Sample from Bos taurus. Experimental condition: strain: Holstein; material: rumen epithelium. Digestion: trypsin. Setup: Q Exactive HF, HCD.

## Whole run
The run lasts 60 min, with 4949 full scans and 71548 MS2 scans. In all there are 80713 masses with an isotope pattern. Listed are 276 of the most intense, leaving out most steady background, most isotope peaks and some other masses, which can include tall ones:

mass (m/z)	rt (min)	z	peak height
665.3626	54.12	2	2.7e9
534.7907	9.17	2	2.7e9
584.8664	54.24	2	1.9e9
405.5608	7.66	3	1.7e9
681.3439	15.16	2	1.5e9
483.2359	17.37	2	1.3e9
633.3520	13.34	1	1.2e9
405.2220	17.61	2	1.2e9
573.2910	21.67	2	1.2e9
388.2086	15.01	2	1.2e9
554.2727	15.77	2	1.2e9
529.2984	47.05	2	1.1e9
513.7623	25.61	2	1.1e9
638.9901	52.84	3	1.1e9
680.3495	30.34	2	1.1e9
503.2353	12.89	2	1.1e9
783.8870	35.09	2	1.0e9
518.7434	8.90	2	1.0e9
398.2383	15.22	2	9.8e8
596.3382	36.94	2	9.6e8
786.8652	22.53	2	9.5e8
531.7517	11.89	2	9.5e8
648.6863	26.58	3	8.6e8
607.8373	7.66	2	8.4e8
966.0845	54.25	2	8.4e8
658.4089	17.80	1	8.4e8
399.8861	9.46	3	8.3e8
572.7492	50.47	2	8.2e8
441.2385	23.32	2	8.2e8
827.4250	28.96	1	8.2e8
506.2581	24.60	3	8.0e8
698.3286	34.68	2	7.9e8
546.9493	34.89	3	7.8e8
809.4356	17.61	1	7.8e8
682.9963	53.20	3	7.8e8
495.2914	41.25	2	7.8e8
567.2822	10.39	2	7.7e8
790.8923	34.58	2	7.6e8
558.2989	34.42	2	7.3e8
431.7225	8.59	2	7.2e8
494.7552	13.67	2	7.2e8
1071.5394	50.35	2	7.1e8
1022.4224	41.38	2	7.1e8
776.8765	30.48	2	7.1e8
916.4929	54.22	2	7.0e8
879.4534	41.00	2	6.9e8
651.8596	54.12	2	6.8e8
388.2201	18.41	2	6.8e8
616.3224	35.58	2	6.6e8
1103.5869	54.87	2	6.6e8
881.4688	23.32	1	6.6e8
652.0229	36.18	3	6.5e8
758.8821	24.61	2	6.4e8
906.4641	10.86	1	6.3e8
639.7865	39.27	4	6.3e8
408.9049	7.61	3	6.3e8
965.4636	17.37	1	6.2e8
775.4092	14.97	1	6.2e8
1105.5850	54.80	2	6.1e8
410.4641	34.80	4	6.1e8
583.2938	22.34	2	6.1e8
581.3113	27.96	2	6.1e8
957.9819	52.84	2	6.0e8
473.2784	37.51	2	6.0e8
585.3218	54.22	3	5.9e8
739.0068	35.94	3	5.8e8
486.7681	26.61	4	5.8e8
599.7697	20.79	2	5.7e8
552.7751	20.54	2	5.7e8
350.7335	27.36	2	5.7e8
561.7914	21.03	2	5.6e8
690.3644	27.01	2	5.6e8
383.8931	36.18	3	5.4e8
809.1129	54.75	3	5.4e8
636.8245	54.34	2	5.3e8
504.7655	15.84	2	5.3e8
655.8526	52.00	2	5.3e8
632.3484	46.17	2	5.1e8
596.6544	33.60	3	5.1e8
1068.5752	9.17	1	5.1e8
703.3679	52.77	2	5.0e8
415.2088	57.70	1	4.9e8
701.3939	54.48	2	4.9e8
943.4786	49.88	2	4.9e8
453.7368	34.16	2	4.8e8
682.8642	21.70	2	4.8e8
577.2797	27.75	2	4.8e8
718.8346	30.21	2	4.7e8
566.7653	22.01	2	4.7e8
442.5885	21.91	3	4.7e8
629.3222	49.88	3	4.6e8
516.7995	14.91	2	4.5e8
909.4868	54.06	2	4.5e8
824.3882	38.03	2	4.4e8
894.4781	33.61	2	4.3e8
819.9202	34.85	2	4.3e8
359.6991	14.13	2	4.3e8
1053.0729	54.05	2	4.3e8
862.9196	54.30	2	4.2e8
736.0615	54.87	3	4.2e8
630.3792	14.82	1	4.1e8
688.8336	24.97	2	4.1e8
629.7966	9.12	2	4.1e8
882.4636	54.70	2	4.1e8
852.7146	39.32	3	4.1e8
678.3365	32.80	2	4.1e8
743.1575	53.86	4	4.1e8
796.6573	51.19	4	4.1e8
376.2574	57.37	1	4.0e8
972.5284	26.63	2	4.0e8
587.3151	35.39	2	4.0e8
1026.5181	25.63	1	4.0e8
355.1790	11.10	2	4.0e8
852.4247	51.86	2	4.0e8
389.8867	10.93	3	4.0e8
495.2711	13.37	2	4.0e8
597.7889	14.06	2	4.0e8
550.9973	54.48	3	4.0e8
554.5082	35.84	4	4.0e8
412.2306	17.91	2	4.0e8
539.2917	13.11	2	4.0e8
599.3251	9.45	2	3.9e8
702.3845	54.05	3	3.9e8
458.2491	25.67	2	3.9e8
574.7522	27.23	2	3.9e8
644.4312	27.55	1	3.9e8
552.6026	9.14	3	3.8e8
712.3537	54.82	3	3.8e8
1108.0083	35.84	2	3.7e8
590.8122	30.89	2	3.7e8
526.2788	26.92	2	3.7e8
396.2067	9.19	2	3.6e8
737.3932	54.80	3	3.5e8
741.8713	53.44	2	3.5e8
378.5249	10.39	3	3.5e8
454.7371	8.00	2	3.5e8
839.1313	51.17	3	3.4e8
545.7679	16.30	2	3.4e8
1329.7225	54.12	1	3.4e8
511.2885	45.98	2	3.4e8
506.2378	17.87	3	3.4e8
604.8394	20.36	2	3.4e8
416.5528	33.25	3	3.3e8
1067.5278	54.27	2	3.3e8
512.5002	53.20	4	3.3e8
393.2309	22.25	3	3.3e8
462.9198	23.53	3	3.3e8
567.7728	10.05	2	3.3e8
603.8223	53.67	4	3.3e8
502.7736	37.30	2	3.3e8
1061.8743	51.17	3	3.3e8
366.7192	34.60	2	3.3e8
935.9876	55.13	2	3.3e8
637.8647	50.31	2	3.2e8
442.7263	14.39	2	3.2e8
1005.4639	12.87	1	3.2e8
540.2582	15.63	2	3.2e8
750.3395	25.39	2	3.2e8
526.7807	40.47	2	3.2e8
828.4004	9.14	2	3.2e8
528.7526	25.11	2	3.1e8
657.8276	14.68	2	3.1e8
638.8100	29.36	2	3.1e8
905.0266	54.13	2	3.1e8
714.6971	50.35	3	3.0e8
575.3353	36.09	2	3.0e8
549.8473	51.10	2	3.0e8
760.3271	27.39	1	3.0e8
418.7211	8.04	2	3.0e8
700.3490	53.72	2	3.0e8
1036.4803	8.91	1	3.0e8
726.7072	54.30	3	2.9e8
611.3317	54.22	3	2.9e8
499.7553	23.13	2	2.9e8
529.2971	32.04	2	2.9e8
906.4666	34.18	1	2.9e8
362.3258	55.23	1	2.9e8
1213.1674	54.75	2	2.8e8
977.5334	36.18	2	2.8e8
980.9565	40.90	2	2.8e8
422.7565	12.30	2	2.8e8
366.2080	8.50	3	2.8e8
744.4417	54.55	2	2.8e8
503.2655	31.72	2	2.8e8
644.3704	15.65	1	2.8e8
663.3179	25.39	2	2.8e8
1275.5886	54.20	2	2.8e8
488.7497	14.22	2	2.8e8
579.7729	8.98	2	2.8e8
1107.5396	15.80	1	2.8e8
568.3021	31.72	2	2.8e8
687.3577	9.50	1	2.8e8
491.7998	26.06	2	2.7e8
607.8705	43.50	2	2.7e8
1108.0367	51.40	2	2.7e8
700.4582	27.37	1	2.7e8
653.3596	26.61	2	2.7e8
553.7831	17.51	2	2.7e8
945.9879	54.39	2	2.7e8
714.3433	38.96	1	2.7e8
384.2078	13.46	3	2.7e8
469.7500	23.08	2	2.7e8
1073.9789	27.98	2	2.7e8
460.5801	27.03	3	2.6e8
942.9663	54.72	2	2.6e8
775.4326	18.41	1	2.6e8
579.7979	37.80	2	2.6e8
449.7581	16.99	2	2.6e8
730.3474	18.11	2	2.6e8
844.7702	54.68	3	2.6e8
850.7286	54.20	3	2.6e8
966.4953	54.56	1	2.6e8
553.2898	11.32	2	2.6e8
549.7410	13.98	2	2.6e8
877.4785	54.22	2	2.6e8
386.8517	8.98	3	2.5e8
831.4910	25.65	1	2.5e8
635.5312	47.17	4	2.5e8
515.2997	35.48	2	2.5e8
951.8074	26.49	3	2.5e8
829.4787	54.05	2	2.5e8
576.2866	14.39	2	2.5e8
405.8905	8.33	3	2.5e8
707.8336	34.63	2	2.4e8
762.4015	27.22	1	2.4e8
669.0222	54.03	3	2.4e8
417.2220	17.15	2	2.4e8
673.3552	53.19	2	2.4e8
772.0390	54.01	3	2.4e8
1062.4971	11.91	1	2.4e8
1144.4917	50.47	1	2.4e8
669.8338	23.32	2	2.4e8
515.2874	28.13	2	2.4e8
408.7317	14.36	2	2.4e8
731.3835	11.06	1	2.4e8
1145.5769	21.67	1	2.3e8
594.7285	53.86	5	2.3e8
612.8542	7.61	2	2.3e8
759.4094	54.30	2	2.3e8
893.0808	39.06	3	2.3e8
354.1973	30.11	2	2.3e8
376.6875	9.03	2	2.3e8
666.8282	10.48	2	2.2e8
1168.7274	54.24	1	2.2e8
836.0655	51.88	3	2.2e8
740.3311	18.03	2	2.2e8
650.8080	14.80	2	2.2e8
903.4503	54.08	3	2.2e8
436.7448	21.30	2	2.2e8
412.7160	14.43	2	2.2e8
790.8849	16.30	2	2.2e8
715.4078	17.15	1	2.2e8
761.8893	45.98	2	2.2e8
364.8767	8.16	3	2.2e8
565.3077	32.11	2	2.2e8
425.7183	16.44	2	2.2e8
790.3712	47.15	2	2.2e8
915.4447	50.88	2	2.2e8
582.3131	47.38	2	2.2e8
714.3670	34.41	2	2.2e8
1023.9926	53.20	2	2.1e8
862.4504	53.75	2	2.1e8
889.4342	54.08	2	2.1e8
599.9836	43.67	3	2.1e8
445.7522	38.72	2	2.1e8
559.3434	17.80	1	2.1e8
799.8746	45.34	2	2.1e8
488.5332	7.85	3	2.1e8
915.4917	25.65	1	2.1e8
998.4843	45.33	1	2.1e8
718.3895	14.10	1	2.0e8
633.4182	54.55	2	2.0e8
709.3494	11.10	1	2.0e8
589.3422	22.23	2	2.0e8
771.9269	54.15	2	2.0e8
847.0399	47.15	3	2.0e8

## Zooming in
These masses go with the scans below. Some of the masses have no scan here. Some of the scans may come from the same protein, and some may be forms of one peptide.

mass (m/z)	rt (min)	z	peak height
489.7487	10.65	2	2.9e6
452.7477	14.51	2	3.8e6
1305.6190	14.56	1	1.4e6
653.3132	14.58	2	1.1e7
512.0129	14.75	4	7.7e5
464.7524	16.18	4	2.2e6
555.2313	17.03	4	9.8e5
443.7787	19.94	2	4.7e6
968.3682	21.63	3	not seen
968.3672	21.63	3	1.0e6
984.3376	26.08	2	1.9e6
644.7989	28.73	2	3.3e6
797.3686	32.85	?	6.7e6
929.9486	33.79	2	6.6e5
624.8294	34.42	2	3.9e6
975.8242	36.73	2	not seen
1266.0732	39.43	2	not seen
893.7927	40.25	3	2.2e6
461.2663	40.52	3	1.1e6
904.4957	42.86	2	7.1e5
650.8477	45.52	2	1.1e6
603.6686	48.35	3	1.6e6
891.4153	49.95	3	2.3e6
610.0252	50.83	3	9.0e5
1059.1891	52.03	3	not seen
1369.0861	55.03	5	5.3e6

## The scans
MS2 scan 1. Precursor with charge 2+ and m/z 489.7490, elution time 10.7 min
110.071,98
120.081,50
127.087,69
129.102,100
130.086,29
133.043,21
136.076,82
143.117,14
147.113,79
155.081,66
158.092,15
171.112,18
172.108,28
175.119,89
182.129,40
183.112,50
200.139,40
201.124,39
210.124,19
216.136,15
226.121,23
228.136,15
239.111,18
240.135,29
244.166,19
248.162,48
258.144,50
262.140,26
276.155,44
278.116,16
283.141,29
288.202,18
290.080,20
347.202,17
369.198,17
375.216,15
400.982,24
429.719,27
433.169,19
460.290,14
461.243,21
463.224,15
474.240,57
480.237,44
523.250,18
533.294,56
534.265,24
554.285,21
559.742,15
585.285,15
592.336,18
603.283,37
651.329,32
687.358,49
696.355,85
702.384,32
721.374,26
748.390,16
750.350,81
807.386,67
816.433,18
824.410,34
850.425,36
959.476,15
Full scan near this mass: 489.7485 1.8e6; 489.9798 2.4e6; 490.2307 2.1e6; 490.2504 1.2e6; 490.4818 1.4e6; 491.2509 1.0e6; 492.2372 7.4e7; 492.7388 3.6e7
Call: GPQYGTVEK (0.99)
Peak labels:
147.11	y1
276.16	y2
533.29	y5
696.36	y6
824.41	y7
155.08	b2
283.14	b3
129.10	y1-H2O
130.09	y1-NH3
258.14	y2-H2O
807.39	y7-NH3
127.09	a2
136.08	imm Y

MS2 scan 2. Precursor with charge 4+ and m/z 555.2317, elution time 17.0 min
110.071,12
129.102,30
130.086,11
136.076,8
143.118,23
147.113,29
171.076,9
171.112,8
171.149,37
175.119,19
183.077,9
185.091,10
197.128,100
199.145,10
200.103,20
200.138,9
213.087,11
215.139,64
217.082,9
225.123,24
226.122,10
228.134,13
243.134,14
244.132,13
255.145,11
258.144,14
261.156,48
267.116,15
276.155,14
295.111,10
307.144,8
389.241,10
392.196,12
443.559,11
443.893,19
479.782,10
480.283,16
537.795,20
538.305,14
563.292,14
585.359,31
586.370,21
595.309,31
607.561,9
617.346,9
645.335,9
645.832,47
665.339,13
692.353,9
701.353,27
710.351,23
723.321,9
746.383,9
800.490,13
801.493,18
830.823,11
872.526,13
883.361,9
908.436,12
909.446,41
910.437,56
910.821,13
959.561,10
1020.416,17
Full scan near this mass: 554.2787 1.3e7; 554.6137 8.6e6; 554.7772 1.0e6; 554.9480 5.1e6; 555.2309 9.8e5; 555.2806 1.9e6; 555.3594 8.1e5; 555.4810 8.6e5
Call: VQAVC(+57.02)C(+57.02)EDHVHC(+57.02)C(+57.02)PSGFR (0.90)
Peak labels:
175.12	y1
563.29	y5
723.32	y6
883.36	y7
1020.42	y8
830.82	y13(2+)
607.56	y14(3+)
228.13	b2
200.14	a2
110.07	imm H

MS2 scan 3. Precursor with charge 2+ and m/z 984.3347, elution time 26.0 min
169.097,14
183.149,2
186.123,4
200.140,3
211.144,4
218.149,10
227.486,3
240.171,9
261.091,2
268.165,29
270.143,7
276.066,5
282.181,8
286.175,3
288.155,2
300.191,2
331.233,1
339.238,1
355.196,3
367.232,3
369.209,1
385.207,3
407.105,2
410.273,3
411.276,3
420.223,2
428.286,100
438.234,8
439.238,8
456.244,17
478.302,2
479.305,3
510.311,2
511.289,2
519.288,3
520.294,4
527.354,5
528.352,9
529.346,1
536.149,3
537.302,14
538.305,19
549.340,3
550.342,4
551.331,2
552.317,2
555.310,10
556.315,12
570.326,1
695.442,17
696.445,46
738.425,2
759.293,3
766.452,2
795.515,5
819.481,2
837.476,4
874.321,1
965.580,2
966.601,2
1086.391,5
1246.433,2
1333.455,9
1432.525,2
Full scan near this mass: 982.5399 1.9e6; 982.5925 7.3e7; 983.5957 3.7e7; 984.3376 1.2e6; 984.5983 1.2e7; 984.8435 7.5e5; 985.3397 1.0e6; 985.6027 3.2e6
Call: C(+57.02)DMEVSC(+57.02)PDDYTC(+57.02)C(+57.02)R (0.90)
Peak labels:
759.29	y5
874.32	y6
1086.39	y8
1246.43	y9
1333.46	y10
1432.53	y11
276.07	b2
407.11	b3
536.15	b4

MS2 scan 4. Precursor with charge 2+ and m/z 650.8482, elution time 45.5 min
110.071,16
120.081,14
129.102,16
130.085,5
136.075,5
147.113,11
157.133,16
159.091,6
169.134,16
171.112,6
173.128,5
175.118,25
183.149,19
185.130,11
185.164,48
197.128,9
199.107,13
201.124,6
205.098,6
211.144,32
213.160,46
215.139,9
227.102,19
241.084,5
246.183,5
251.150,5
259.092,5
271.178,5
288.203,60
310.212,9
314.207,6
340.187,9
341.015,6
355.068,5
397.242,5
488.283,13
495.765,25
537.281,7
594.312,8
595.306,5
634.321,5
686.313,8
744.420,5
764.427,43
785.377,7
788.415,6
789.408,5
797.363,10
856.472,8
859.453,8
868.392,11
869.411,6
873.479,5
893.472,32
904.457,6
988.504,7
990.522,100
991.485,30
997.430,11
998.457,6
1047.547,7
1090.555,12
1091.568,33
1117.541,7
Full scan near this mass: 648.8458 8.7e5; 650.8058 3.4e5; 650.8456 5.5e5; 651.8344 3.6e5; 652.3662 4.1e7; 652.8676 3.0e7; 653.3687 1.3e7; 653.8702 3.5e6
Call: KKDYEVDLLR with a sodium ion in place of a proton (+21.982 Da); the site is not settled (0.40)
Peak labels:
175.12	y1
288.20	y2
744.42	y6
686.31	b5
785.38	b6
271.18	y2-NH3
136.08	imm Y

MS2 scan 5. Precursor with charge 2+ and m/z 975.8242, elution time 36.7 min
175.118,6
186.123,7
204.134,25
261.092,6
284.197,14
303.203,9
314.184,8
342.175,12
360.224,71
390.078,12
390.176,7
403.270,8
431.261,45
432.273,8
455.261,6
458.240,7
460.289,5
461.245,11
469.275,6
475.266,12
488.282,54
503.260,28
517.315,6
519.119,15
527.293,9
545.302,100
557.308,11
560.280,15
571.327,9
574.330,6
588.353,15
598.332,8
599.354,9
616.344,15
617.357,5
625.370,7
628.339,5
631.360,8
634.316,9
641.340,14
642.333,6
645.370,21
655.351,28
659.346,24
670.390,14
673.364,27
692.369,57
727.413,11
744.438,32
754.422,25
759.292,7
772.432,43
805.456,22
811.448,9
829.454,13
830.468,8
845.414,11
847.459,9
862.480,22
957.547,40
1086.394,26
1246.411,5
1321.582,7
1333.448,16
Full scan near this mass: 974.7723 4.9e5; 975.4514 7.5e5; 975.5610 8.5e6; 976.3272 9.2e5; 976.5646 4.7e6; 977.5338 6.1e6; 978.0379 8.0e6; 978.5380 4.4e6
Call: C(+39.99)DMEVSC(+57.02)PDDYTC(+57.02)C(+57.02)R (0.35)
Peak labels:
175.12	y1
759.29	y5
1086.39	y8
1246.41	y9
1333.45	y10
390.08	b3
519.12	b4

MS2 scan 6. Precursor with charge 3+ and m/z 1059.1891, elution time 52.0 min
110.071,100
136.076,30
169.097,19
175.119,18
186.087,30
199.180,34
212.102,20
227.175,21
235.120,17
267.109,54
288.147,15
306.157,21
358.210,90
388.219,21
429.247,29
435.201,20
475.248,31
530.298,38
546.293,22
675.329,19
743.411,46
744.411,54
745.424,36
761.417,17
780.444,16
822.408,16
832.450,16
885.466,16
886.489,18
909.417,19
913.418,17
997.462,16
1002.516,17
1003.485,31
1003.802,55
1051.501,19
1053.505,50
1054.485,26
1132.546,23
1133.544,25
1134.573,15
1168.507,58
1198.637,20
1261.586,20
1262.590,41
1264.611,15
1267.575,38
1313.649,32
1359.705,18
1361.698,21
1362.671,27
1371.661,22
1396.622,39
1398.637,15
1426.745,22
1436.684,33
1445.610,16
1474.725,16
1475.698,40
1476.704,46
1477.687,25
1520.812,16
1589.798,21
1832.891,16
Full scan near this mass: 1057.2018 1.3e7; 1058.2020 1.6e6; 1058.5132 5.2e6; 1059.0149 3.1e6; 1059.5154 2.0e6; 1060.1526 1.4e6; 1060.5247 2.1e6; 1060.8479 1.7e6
Call: LISQTGPVHAPIFTMSVEVDGSSFEASGPSK (0.90)
Peak labels:
388.22	y4
475.25	y5
546.29	y6
675.33	y7
822.41	y8
909.42	y9
1053.51	y11
1168.51	y12
1267.58	y13
1396.62	y14
227.18	b2
1477.69	y15-H2O
199.18	a2
306.16	int HAP
358.21	int PIF
429.25	int APIF
110.07	imm H

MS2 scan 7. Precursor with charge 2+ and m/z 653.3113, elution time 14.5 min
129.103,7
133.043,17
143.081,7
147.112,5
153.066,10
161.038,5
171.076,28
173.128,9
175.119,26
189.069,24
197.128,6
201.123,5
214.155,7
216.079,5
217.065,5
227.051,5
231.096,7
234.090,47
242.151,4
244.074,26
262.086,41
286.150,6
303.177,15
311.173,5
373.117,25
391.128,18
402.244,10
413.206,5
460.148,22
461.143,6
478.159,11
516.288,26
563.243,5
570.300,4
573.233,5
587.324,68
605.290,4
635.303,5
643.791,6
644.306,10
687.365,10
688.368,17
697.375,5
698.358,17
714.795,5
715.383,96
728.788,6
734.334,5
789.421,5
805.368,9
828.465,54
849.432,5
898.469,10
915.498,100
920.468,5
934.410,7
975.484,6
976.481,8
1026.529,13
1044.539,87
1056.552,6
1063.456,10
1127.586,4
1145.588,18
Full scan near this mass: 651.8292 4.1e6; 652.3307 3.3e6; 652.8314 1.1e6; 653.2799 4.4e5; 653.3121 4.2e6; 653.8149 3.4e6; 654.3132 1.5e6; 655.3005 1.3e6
Call: C(+57.02)TESLQANVQR (0.99)
Peak labels:
175.12	y1
303.18	y2
402.24	y3
516.29	y4
587.32	y5
715.38	y6
828.47	y7
915.50	y8
1044.54	y9
1145.59	y10
262.09	b2
391.13	b3
478.16	b4
286.15	y2-NH3
570.30	y5-NH3
698.36	y6-NH3
898.47	y8-NH3
1026.53	y9-H2O
1127.59	y10-H2O
244.07	b2-H2O
373.12	b3-H2O
460.15	b4-H2O
573.23	b5-H2O
133.04	a1
234.09	a2
644.31	precursor-H2O(2+)
173.13	int SL-CO
201.12	int SL
214.16	int LQ-CO
231.10	int TE
242.15	int LQ

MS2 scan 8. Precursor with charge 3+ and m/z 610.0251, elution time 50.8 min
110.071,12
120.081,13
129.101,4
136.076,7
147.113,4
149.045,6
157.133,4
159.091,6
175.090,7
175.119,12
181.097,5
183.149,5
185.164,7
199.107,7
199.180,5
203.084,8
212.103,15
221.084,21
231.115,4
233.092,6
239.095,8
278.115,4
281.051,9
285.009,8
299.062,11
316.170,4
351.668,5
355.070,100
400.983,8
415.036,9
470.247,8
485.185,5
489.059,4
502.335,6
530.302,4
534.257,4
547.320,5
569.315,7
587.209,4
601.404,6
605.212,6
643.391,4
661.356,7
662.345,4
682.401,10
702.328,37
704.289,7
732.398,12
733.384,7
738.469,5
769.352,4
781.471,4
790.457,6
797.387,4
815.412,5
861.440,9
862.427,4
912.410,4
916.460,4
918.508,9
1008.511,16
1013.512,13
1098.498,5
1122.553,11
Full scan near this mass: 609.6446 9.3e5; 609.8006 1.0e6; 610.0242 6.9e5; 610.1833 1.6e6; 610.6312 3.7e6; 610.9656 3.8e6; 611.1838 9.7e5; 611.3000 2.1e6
Call: KPLHLLDC(+57.02)IHVLLTR (0.90)
Peak labels:
175.12	y1
502.34	y4
601.40	y5
738.47	y6
110.07	imm H

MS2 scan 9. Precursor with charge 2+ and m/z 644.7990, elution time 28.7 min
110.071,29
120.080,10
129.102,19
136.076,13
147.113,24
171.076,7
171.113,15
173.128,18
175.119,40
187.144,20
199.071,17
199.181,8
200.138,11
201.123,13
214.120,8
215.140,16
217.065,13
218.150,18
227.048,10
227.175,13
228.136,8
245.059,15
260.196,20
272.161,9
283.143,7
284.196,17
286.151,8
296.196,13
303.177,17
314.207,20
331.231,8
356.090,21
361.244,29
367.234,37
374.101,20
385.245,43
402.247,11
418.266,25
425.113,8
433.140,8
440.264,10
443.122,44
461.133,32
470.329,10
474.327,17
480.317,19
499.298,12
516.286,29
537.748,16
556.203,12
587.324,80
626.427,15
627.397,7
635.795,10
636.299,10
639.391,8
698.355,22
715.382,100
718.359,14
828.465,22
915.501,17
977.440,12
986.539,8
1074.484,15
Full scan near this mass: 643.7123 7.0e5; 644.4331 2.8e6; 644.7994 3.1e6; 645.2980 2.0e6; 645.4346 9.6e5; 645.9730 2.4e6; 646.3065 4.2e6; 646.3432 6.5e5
Compared with scan 7, the neutral mass is about 17.02 Da lighter. Recurring here: scan 7's y1, y2, y3, y4, y5, y6, y7 and y8. Moved by the same mass: scan 7's b2 to 245.06, b3 to 374.10, b4 to 461.13.
Call: C(+39.99)TESLQANVQR (0.75)
Peak labels:
175.12	y1
303.18	y2
402.25	y3
516.29	y4
587.32	y5
715.38	y6
828.47	y7
915.50	y8
245.06	b2
374.10	b3
461.13	b4
286.15	y2-NH3
698.36	y6-NH3
227.05	b2-H2O
356.09	b3-H2O
443.12	b4-H2O
556.20	b5-H2O
217.07	a2
433.14	a4
635.80	precursor-H2O(2+)
173.13	int SL-CO
200.14	int VQ-CO
201.12	int SL
214.12	int NV
228.14	int VQ
636.30	precursor-H2O(2+) 13C

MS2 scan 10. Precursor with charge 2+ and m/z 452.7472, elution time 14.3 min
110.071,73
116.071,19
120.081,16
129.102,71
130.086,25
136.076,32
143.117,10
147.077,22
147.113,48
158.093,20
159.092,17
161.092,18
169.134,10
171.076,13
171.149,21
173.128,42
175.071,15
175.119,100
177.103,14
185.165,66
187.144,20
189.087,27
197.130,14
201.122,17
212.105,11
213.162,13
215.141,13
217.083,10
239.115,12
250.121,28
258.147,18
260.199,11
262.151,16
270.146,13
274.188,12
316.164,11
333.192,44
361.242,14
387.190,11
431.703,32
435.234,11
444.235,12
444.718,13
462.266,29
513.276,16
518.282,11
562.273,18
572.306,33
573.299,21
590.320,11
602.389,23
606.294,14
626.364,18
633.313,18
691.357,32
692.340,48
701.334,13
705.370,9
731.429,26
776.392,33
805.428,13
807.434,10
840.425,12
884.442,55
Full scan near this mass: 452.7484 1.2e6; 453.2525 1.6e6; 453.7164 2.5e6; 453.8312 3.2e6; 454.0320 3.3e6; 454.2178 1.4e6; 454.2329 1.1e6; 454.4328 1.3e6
Call: LVQEYPR (0.50); or KGITGDWK (0.25)
Peak labels, assuming the first:
175.12	y1
435.23	y3
692.34	y5
213.16	b2
633.31	b5
158.09	y1-NH3
185.17	a2
444.24	precursor-NH3(2+)
136.08	imm Y

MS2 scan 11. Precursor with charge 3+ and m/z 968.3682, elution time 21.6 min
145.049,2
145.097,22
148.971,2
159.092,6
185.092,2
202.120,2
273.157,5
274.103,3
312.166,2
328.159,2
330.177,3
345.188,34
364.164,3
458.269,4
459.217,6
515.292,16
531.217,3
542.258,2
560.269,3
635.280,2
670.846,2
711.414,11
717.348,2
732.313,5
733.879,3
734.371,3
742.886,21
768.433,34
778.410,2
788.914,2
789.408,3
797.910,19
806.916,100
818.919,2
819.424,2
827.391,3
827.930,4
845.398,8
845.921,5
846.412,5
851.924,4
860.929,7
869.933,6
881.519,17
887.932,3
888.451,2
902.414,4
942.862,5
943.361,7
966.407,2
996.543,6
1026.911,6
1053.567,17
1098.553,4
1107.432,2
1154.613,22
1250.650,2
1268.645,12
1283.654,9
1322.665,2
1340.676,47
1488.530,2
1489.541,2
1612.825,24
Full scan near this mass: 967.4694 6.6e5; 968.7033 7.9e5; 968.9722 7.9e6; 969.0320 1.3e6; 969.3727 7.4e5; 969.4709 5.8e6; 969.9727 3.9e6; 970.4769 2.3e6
Call: SGEWAC(+57.02)C(+57.02)PAPEAVC(+57.02)C(+57.02)SDHQHC(+57.02)C(+57.02)PK (0.90)
Peak labels:
966.41	y7
1488.53	y11
942.86	y15(2+)
1026.91	y17(2+)
274.10	b3
531.22	b5
159.09	imm W
943.36	y15(2+) 13C
1489.54	y11 13C

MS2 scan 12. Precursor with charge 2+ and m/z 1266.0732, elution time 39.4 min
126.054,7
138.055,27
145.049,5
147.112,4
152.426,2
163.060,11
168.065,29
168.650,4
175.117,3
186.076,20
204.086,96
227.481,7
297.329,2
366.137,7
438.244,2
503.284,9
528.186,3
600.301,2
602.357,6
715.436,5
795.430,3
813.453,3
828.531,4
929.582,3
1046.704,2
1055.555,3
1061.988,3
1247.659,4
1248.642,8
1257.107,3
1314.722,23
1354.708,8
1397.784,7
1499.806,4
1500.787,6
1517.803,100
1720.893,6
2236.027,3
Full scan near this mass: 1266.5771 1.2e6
Call: GVN(+1216.42)DTLLVNELK (0.90)
Peak labels:
147.11	y1
503.28	y4
602.36	y5
715.44	y6
828.53	y7
929.58	y8
600.30	b6
1055.56	b10
795.43	b8-NH3
138.06	oxonium HexNAc fragment
168.07	oxonium HexNAc-2H2O
186.08	oxonium HexNAc-H2O
204.09	oxonium HexNAc
366.14	oxonium HexHexNAc
528.19	oxonium Hex2HexNAc
1314.72	Y0
1517.80	Y1
1720.89	Y2

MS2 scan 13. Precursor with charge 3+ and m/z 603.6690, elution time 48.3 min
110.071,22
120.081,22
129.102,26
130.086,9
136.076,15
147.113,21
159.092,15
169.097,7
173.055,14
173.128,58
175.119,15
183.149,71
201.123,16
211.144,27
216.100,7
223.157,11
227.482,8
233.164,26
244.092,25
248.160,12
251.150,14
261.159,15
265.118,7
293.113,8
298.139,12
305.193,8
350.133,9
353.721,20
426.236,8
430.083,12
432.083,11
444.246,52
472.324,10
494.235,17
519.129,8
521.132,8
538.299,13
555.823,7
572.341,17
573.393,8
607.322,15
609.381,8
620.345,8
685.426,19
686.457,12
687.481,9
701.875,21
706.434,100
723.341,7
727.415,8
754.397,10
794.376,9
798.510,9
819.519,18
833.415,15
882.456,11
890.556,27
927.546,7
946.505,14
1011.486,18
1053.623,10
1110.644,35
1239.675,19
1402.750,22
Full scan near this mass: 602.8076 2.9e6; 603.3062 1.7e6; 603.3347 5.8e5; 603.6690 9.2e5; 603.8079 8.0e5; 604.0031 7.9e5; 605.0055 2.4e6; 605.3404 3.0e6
Call: N(+0.98)GAIHIFQEIIKPAEK (0.98)
Peak labels:
147.11	y1
444.25	y4
572.34	y5
685.43	y6
798.51	y7
927.55	y8
173.06	b2
244.09	b3
494.24	b5
607.32	b6
754.40	b7
882.46	b8
1011.49	b9
129.10	y1-H2O
130.09	y1-NH3
426.24	y4-H2O
216.10	a3
298.14	int PAE
110.07	imm H
120.08	imm F

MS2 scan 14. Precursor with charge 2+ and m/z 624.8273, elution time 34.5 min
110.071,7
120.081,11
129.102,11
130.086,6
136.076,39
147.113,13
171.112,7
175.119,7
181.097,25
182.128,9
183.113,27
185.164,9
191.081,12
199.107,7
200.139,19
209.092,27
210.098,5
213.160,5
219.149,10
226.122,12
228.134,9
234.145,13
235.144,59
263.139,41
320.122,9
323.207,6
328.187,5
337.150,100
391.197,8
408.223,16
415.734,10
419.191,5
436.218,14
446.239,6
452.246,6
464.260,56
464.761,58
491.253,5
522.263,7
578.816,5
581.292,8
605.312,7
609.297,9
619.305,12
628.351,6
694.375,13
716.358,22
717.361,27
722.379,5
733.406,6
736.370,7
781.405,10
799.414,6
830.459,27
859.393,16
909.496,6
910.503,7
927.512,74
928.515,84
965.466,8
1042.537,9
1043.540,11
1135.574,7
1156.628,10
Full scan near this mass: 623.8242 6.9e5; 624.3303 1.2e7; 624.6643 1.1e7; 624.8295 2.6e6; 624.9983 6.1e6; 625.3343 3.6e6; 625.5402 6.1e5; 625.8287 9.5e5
Call: IGLNELYNGQK (0.90)
Peak labels:
147.11	y1
446.24	y4
609.30	y5
722.38	y6
965.47	y8
1135.57	y10
171.11	b2
129.10	y1-H2O
130.09	y1-NH3
136.08	imm Y

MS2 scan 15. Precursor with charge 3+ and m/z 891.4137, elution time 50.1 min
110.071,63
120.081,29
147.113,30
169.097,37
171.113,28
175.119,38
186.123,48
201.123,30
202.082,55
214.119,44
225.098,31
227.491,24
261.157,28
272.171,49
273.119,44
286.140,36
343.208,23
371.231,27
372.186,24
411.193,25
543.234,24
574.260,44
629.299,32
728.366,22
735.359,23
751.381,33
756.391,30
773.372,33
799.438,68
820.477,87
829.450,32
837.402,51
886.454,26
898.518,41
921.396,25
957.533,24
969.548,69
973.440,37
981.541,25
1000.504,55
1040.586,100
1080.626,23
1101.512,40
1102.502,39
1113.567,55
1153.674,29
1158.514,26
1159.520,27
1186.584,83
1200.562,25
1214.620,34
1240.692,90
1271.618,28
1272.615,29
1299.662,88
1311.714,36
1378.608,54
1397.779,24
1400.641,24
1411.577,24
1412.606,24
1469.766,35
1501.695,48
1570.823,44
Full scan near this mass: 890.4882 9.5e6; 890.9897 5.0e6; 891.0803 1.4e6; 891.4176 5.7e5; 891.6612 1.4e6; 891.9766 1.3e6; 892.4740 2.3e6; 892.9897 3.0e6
Call: HSSVYPTQEELEAVQNMVSHTER picked at isotope +1 (0.85)
Peak labels:
175.12	y1
629.30	y5
728.37	y6
973.44	y8
1101.51	y9
1200.56	y10
1271.62	y11
225.10	b2
411.19	b4
574.26	b5
1158.51	b10
1400.64	b12
110.07	imm H
1159.52	b10 13C
1272.62	y11 13C

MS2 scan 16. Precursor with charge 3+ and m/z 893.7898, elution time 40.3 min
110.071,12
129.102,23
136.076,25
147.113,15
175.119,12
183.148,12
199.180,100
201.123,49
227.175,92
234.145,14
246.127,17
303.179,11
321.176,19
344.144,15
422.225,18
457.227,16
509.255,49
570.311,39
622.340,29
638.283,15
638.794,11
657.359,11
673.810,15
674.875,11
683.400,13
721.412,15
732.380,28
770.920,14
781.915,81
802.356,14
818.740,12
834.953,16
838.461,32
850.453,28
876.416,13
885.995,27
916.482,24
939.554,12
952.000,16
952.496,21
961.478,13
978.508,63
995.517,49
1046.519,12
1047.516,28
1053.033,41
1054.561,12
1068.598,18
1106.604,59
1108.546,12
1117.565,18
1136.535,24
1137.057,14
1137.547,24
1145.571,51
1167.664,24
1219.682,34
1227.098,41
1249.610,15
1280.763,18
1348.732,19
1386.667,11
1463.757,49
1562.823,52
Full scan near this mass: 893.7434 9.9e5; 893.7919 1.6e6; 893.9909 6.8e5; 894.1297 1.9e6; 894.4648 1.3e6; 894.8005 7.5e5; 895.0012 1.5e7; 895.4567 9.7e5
Call: LLYGQDSAYQNIAHYRPISNISR (0.90)
Peak labels:
175.12	y1
657.36	y11(2+)
770.92	y13(2+)
834.95	y14(2+)
916.48	y15(2+)
952.00	y16(2+)
995.52	y17(2+)
1053.03	y18(2+)
1145.57	y20(2+)
1227.10	y21(2+)
227.18	b2
1108.55	y19-NH3(2+)
1137.06	y20-NH3(2+)
199.18	a2
457.23	int HYR
110.07	imm H
136.08	imm Y
952.50	y16(2+) 13C

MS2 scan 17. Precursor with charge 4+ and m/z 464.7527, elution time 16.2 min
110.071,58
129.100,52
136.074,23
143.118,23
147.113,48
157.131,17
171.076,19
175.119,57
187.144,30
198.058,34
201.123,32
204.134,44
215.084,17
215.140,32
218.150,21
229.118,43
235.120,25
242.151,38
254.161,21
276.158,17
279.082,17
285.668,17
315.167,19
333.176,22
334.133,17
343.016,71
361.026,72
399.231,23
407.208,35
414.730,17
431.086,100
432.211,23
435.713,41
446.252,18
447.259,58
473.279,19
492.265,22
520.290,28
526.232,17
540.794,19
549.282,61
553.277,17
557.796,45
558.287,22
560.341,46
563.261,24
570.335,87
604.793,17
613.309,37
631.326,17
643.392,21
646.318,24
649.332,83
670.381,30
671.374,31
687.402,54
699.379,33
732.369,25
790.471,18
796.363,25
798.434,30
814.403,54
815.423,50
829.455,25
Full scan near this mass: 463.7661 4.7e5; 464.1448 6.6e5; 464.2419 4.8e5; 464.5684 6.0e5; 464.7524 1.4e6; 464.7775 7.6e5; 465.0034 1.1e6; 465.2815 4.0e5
Call: RPHGDIHGINQALGATAK (0.99)
Peak labels:
147.11	y1
218.15	y2
447.26	y5
560.34	y6
254.16	b2
563.26	b5
407.21	b7(2+)
435.71	b8(2+)
492.27	b9(2+)
549.28	b10(2+)
613.31	b11(2+)
201.12	y2-NH3
604.79	b11-NH3(2+)
242.15	int ALG
110.07	imm H

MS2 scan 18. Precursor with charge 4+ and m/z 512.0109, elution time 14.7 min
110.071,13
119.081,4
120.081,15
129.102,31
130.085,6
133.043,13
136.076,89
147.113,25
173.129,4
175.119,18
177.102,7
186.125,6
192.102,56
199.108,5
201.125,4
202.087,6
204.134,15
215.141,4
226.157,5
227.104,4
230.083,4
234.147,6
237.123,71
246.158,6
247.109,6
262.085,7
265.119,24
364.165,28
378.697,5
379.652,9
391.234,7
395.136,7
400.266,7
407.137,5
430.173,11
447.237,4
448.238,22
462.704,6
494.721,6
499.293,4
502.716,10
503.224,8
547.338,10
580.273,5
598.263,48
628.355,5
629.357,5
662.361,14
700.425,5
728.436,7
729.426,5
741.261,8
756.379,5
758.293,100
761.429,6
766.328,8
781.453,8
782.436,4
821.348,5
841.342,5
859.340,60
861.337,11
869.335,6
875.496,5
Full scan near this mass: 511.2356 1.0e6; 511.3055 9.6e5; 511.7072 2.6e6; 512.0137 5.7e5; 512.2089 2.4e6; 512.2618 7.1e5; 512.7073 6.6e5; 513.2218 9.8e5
Call: GKKPTEDPTNDTVDFPKR (0.90)
Peak labels:
175.12	y1
400.27	y3
547.34	y4
662.36	y5
761.43	y6
186.13	b2
378.70	b7(2+)
120.08	imm F
Looks chimeric with: YTC(+57.02)SFC(+57.02)GK, 2+, precursor 511.71. Ions: y1 147.11, y2 204.13, b2 265.12, y3 364.17, y5 598.26, y6 758.29, y7 859.34

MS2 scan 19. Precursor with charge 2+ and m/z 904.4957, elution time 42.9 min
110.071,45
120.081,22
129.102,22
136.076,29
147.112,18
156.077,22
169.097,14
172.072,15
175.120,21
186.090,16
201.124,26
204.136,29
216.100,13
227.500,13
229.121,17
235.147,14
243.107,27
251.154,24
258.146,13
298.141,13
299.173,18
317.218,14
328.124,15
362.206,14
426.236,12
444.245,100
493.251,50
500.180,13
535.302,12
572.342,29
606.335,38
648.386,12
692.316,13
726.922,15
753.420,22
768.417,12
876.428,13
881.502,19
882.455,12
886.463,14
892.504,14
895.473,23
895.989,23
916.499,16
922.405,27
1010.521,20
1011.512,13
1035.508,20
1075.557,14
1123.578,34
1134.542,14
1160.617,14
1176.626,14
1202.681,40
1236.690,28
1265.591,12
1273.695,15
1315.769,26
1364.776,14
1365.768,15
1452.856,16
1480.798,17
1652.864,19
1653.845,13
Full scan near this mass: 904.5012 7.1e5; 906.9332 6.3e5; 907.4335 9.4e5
Against scan 13, the neutral mass is about 1.01 Da lighter. Shared peaks include that scan's y1, y4 and y5.
Call: NGAIHIFQEIIKPAEK (0.90)
Peak labels:
147.11	y1
444.25	y4
572.34	y5
1202.68	y10
1315.77	y11
726.92	y12(2+)
172.07	b2
243.11	b3
493.25	b5
606.34	b6
1010.52	b9
1123.58	b10
1236.69	b11
1364.78	b12
129.10	y1-H2O
258.15	y2-H2O
426.24	y4-H2O
895.99	precursor-NH3(2+)
169.10	int PA
298.14	int PAE
110.07	imm H
120.08	imm F
1365.77	b12 13C

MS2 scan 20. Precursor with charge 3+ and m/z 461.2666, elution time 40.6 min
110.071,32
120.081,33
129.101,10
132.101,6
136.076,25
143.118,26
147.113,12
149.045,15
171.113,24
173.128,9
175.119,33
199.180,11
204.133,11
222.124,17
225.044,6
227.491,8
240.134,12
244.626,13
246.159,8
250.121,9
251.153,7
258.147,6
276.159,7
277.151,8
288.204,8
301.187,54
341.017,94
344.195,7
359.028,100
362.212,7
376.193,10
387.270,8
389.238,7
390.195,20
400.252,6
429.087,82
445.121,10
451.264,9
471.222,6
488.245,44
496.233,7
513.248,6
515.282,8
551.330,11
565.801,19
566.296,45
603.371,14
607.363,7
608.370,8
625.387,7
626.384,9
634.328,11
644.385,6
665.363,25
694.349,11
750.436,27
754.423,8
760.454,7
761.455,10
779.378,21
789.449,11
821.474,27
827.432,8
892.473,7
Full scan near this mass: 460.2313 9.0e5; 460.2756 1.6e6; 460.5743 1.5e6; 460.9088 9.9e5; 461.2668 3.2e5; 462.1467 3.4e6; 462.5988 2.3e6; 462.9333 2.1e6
Call: KLHLFDIDVPGK (0.99)
Peak labels:
147.11	y1
204.13	y2
301.19	y3
400.25	y4
515.28	y5
258.15	y5(2+)
754.42	b6
129.10	y1-H2O
362.21	b3-NH3
110.07	imm H
120.08	imm F

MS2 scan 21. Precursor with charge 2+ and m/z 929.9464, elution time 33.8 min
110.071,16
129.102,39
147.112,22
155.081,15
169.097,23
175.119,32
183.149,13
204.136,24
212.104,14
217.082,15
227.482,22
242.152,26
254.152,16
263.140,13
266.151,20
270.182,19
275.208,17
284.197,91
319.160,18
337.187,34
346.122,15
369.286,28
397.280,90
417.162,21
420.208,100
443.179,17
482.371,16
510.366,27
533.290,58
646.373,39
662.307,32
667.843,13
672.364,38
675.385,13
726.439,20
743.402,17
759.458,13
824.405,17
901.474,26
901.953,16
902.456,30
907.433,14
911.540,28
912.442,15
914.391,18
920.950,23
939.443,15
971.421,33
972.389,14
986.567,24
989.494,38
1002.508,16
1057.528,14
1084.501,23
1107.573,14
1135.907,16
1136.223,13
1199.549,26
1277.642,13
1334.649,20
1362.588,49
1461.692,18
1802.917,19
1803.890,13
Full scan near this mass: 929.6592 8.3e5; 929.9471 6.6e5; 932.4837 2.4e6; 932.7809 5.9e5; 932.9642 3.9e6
Call: GVIQVYDLGHDGQGMNR (0.98)
Peak labels:
175.12	y1
420.21	y3
662.31	y6
914.39	y8
971.42	y9
1084.50	y10
1362.59	y12
270.18	b3
129.10	a2
920.95	precursor-H2O(2+)
110.07	imm H

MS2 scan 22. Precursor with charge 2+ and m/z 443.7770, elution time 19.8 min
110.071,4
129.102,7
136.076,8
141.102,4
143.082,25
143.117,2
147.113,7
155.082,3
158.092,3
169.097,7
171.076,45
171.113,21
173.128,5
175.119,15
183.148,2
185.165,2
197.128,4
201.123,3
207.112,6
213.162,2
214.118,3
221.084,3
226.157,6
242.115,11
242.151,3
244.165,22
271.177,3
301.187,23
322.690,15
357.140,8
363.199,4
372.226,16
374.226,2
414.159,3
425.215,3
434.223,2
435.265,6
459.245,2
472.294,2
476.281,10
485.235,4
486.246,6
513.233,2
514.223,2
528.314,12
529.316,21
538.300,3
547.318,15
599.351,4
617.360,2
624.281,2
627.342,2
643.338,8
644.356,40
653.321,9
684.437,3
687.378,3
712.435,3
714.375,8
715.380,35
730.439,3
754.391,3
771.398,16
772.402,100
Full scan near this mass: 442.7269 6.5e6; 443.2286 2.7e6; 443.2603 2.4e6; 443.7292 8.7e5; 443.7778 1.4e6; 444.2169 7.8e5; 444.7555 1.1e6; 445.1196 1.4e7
Call: RLSELLR (0.60)
Peak labels:
175.12	y1
617.36	y5
730.44	y6
599.35	b5
712.44	b6
158.09	y1-NH3
271.18	y2-NH3
684.44	a6
435.27	precursor-NH3(2+)

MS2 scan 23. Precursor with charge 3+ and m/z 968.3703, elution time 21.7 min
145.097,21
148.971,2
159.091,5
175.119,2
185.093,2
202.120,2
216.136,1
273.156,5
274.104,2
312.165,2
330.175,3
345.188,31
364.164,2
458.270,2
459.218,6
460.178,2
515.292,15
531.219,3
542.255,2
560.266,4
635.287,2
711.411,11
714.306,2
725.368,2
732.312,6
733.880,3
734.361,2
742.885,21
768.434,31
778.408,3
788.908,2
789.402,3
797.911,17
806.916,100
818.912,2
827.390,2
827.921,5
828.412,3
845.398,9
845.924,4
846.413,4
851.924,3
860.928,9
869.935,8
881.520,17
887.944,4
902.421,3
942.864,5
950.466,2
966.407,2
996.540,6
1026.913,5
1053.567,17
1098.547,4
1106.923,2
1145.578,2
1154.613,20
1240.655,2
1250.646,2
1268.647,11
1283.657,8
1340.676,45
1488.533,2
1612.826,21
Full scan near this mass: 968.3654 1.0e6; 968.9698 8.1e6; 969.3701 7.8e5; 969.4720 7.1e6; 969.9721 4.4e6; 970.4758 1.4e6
The same precursor as scan 11 and at about the same time. Recurring here: scan 11's b3, b5, y7, y11, y15(2+) and y17(2+).
Call: SGEWAC(+57.02)C(+57.02)PAPEAVC(+57.02)C(+57.02)SDHQHC(+57.02)C(+57.02)PK (0.90)
Peak labels:
966.41	y7
1488.53	y11
942.86	y15(2+)
1026.91	y17(2+)
1106.92	y18(2+)
274.10	b3
460.18	b4
531.22	b5
159.09	imm W

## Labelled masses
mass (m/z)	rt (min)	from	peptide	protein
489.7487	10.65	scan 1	GPQYGTVEK	PACSIN2
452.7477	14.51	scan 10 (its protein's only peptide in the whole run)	LVQEYPR (only a guess)	Acetylserotonin O-methyltransferase like (A0ABI0NWZ4), if the peptide is right (rests on one peptide)
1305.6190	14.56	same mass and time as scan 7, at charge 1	C(+57.02)TESLQANVQR	RPL13
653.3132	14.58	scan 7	C(+57.02)TESLQANVQR	RPL13
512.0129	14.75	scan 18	GKKPTEDPTNDTVDFPKR	CTNND1
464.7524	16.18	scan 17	RPHGDIHGINQALGATAK	DGKA
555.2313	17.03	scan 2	VQAVC(+57.02)C(+57.02)EDHVHC(+57.02)C(+57.02)PSGFR	GRN
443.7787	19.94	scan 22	RLSELLR (uncertain)	-
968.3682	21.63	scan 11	SGEWAC(+57.02)C(+57.02)PAPEAVC(+57.02)C(+57.02)SDHQHC(+57.02)C(+57.02)PK	GRN
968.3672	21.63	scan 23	SGEWAC(+57.02)C(+57.02)PAPEAVC(+57.02)C(+57.02)SDHQHC(+57.02)C(+57.02)PK	GRN
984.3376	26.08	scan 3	C(+57.02)DMEVSC(+57.02)PDDYTC(+57.02)C(+57.02)R	GRN
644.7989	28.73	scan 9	C(+39.99)TESLQANVQR (uncertain)	RPL13, if the peptide is right
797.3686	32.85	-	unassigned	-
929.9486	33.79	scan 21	GVIQVYDLGHDGQGMNR	NUP155
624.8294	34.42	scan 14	IGLNELYNGQK	POSTN
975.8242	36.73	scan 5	C(+39.99)DMEVSC(+57.02)PDDYTC(+57.02)C(+57.02)R (only a guess)	GRN, if the peptide is right
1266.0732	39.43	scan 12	GVN(+1216.42)DTLLVNELK	POSTN
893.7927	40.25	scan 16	LLYGQDSAYQNIAHYRPISNISR	EMD
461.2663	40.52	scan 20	KLHLFDIDVPGK	NIT2
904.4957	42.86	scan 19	NGAIHIFQEIIKPAEK	POSTN
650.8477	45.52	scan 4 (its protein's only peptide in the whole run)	KKDYEVDLLR, carrying a sodium ion in place of a proton (+21.982 Da) at an undetermined site (only a guess)	UBTF, if the peptide is right (rests on one peptide)
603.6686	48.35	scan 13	N(+0.98)GAIHIFQEIIKPAEK	POSTN
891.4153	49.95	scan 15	HSSVYPTQEELEAVQNMVSHTER picked at isotope +1	ILF3
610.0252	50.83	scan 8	KPLHLLDC(+57.02)IHVLLTR	NUP155
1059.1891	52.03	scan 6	LISQTGPVHAPIFTMSVEVDGSSFEASGPSK	ILF3
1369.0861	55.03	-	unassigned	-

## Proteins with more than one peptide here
- Scans 2, 3, 11 and 23: 3 peptides of Progranulin (GRN, E1BHY6). These scans cover residues 288-302, 314-331 and 387-410 of its 597 residues. Scan 5 may belong here too.
- Scans 6 and 15: 2 peptides of Interleukin enhancer binding factor 3 (ILF3, F1MMA0). These scans cover residues 18-40 and 420-450 of its 895 residues.
- Scans 8 and 21: 2 peptides of Nuclear pore complex protein Nup155 (NUP155, A0A3Q1M9F3). These scans cover residues 356-372 and 1377-1391 of its 1449 residues.
- Scans 12, 13, 14 and 19: 3 peptides of Periostin (POSTN, D1Z308). These scans cover residues 438-448, 482-497 and 597-608 of its 836 residues.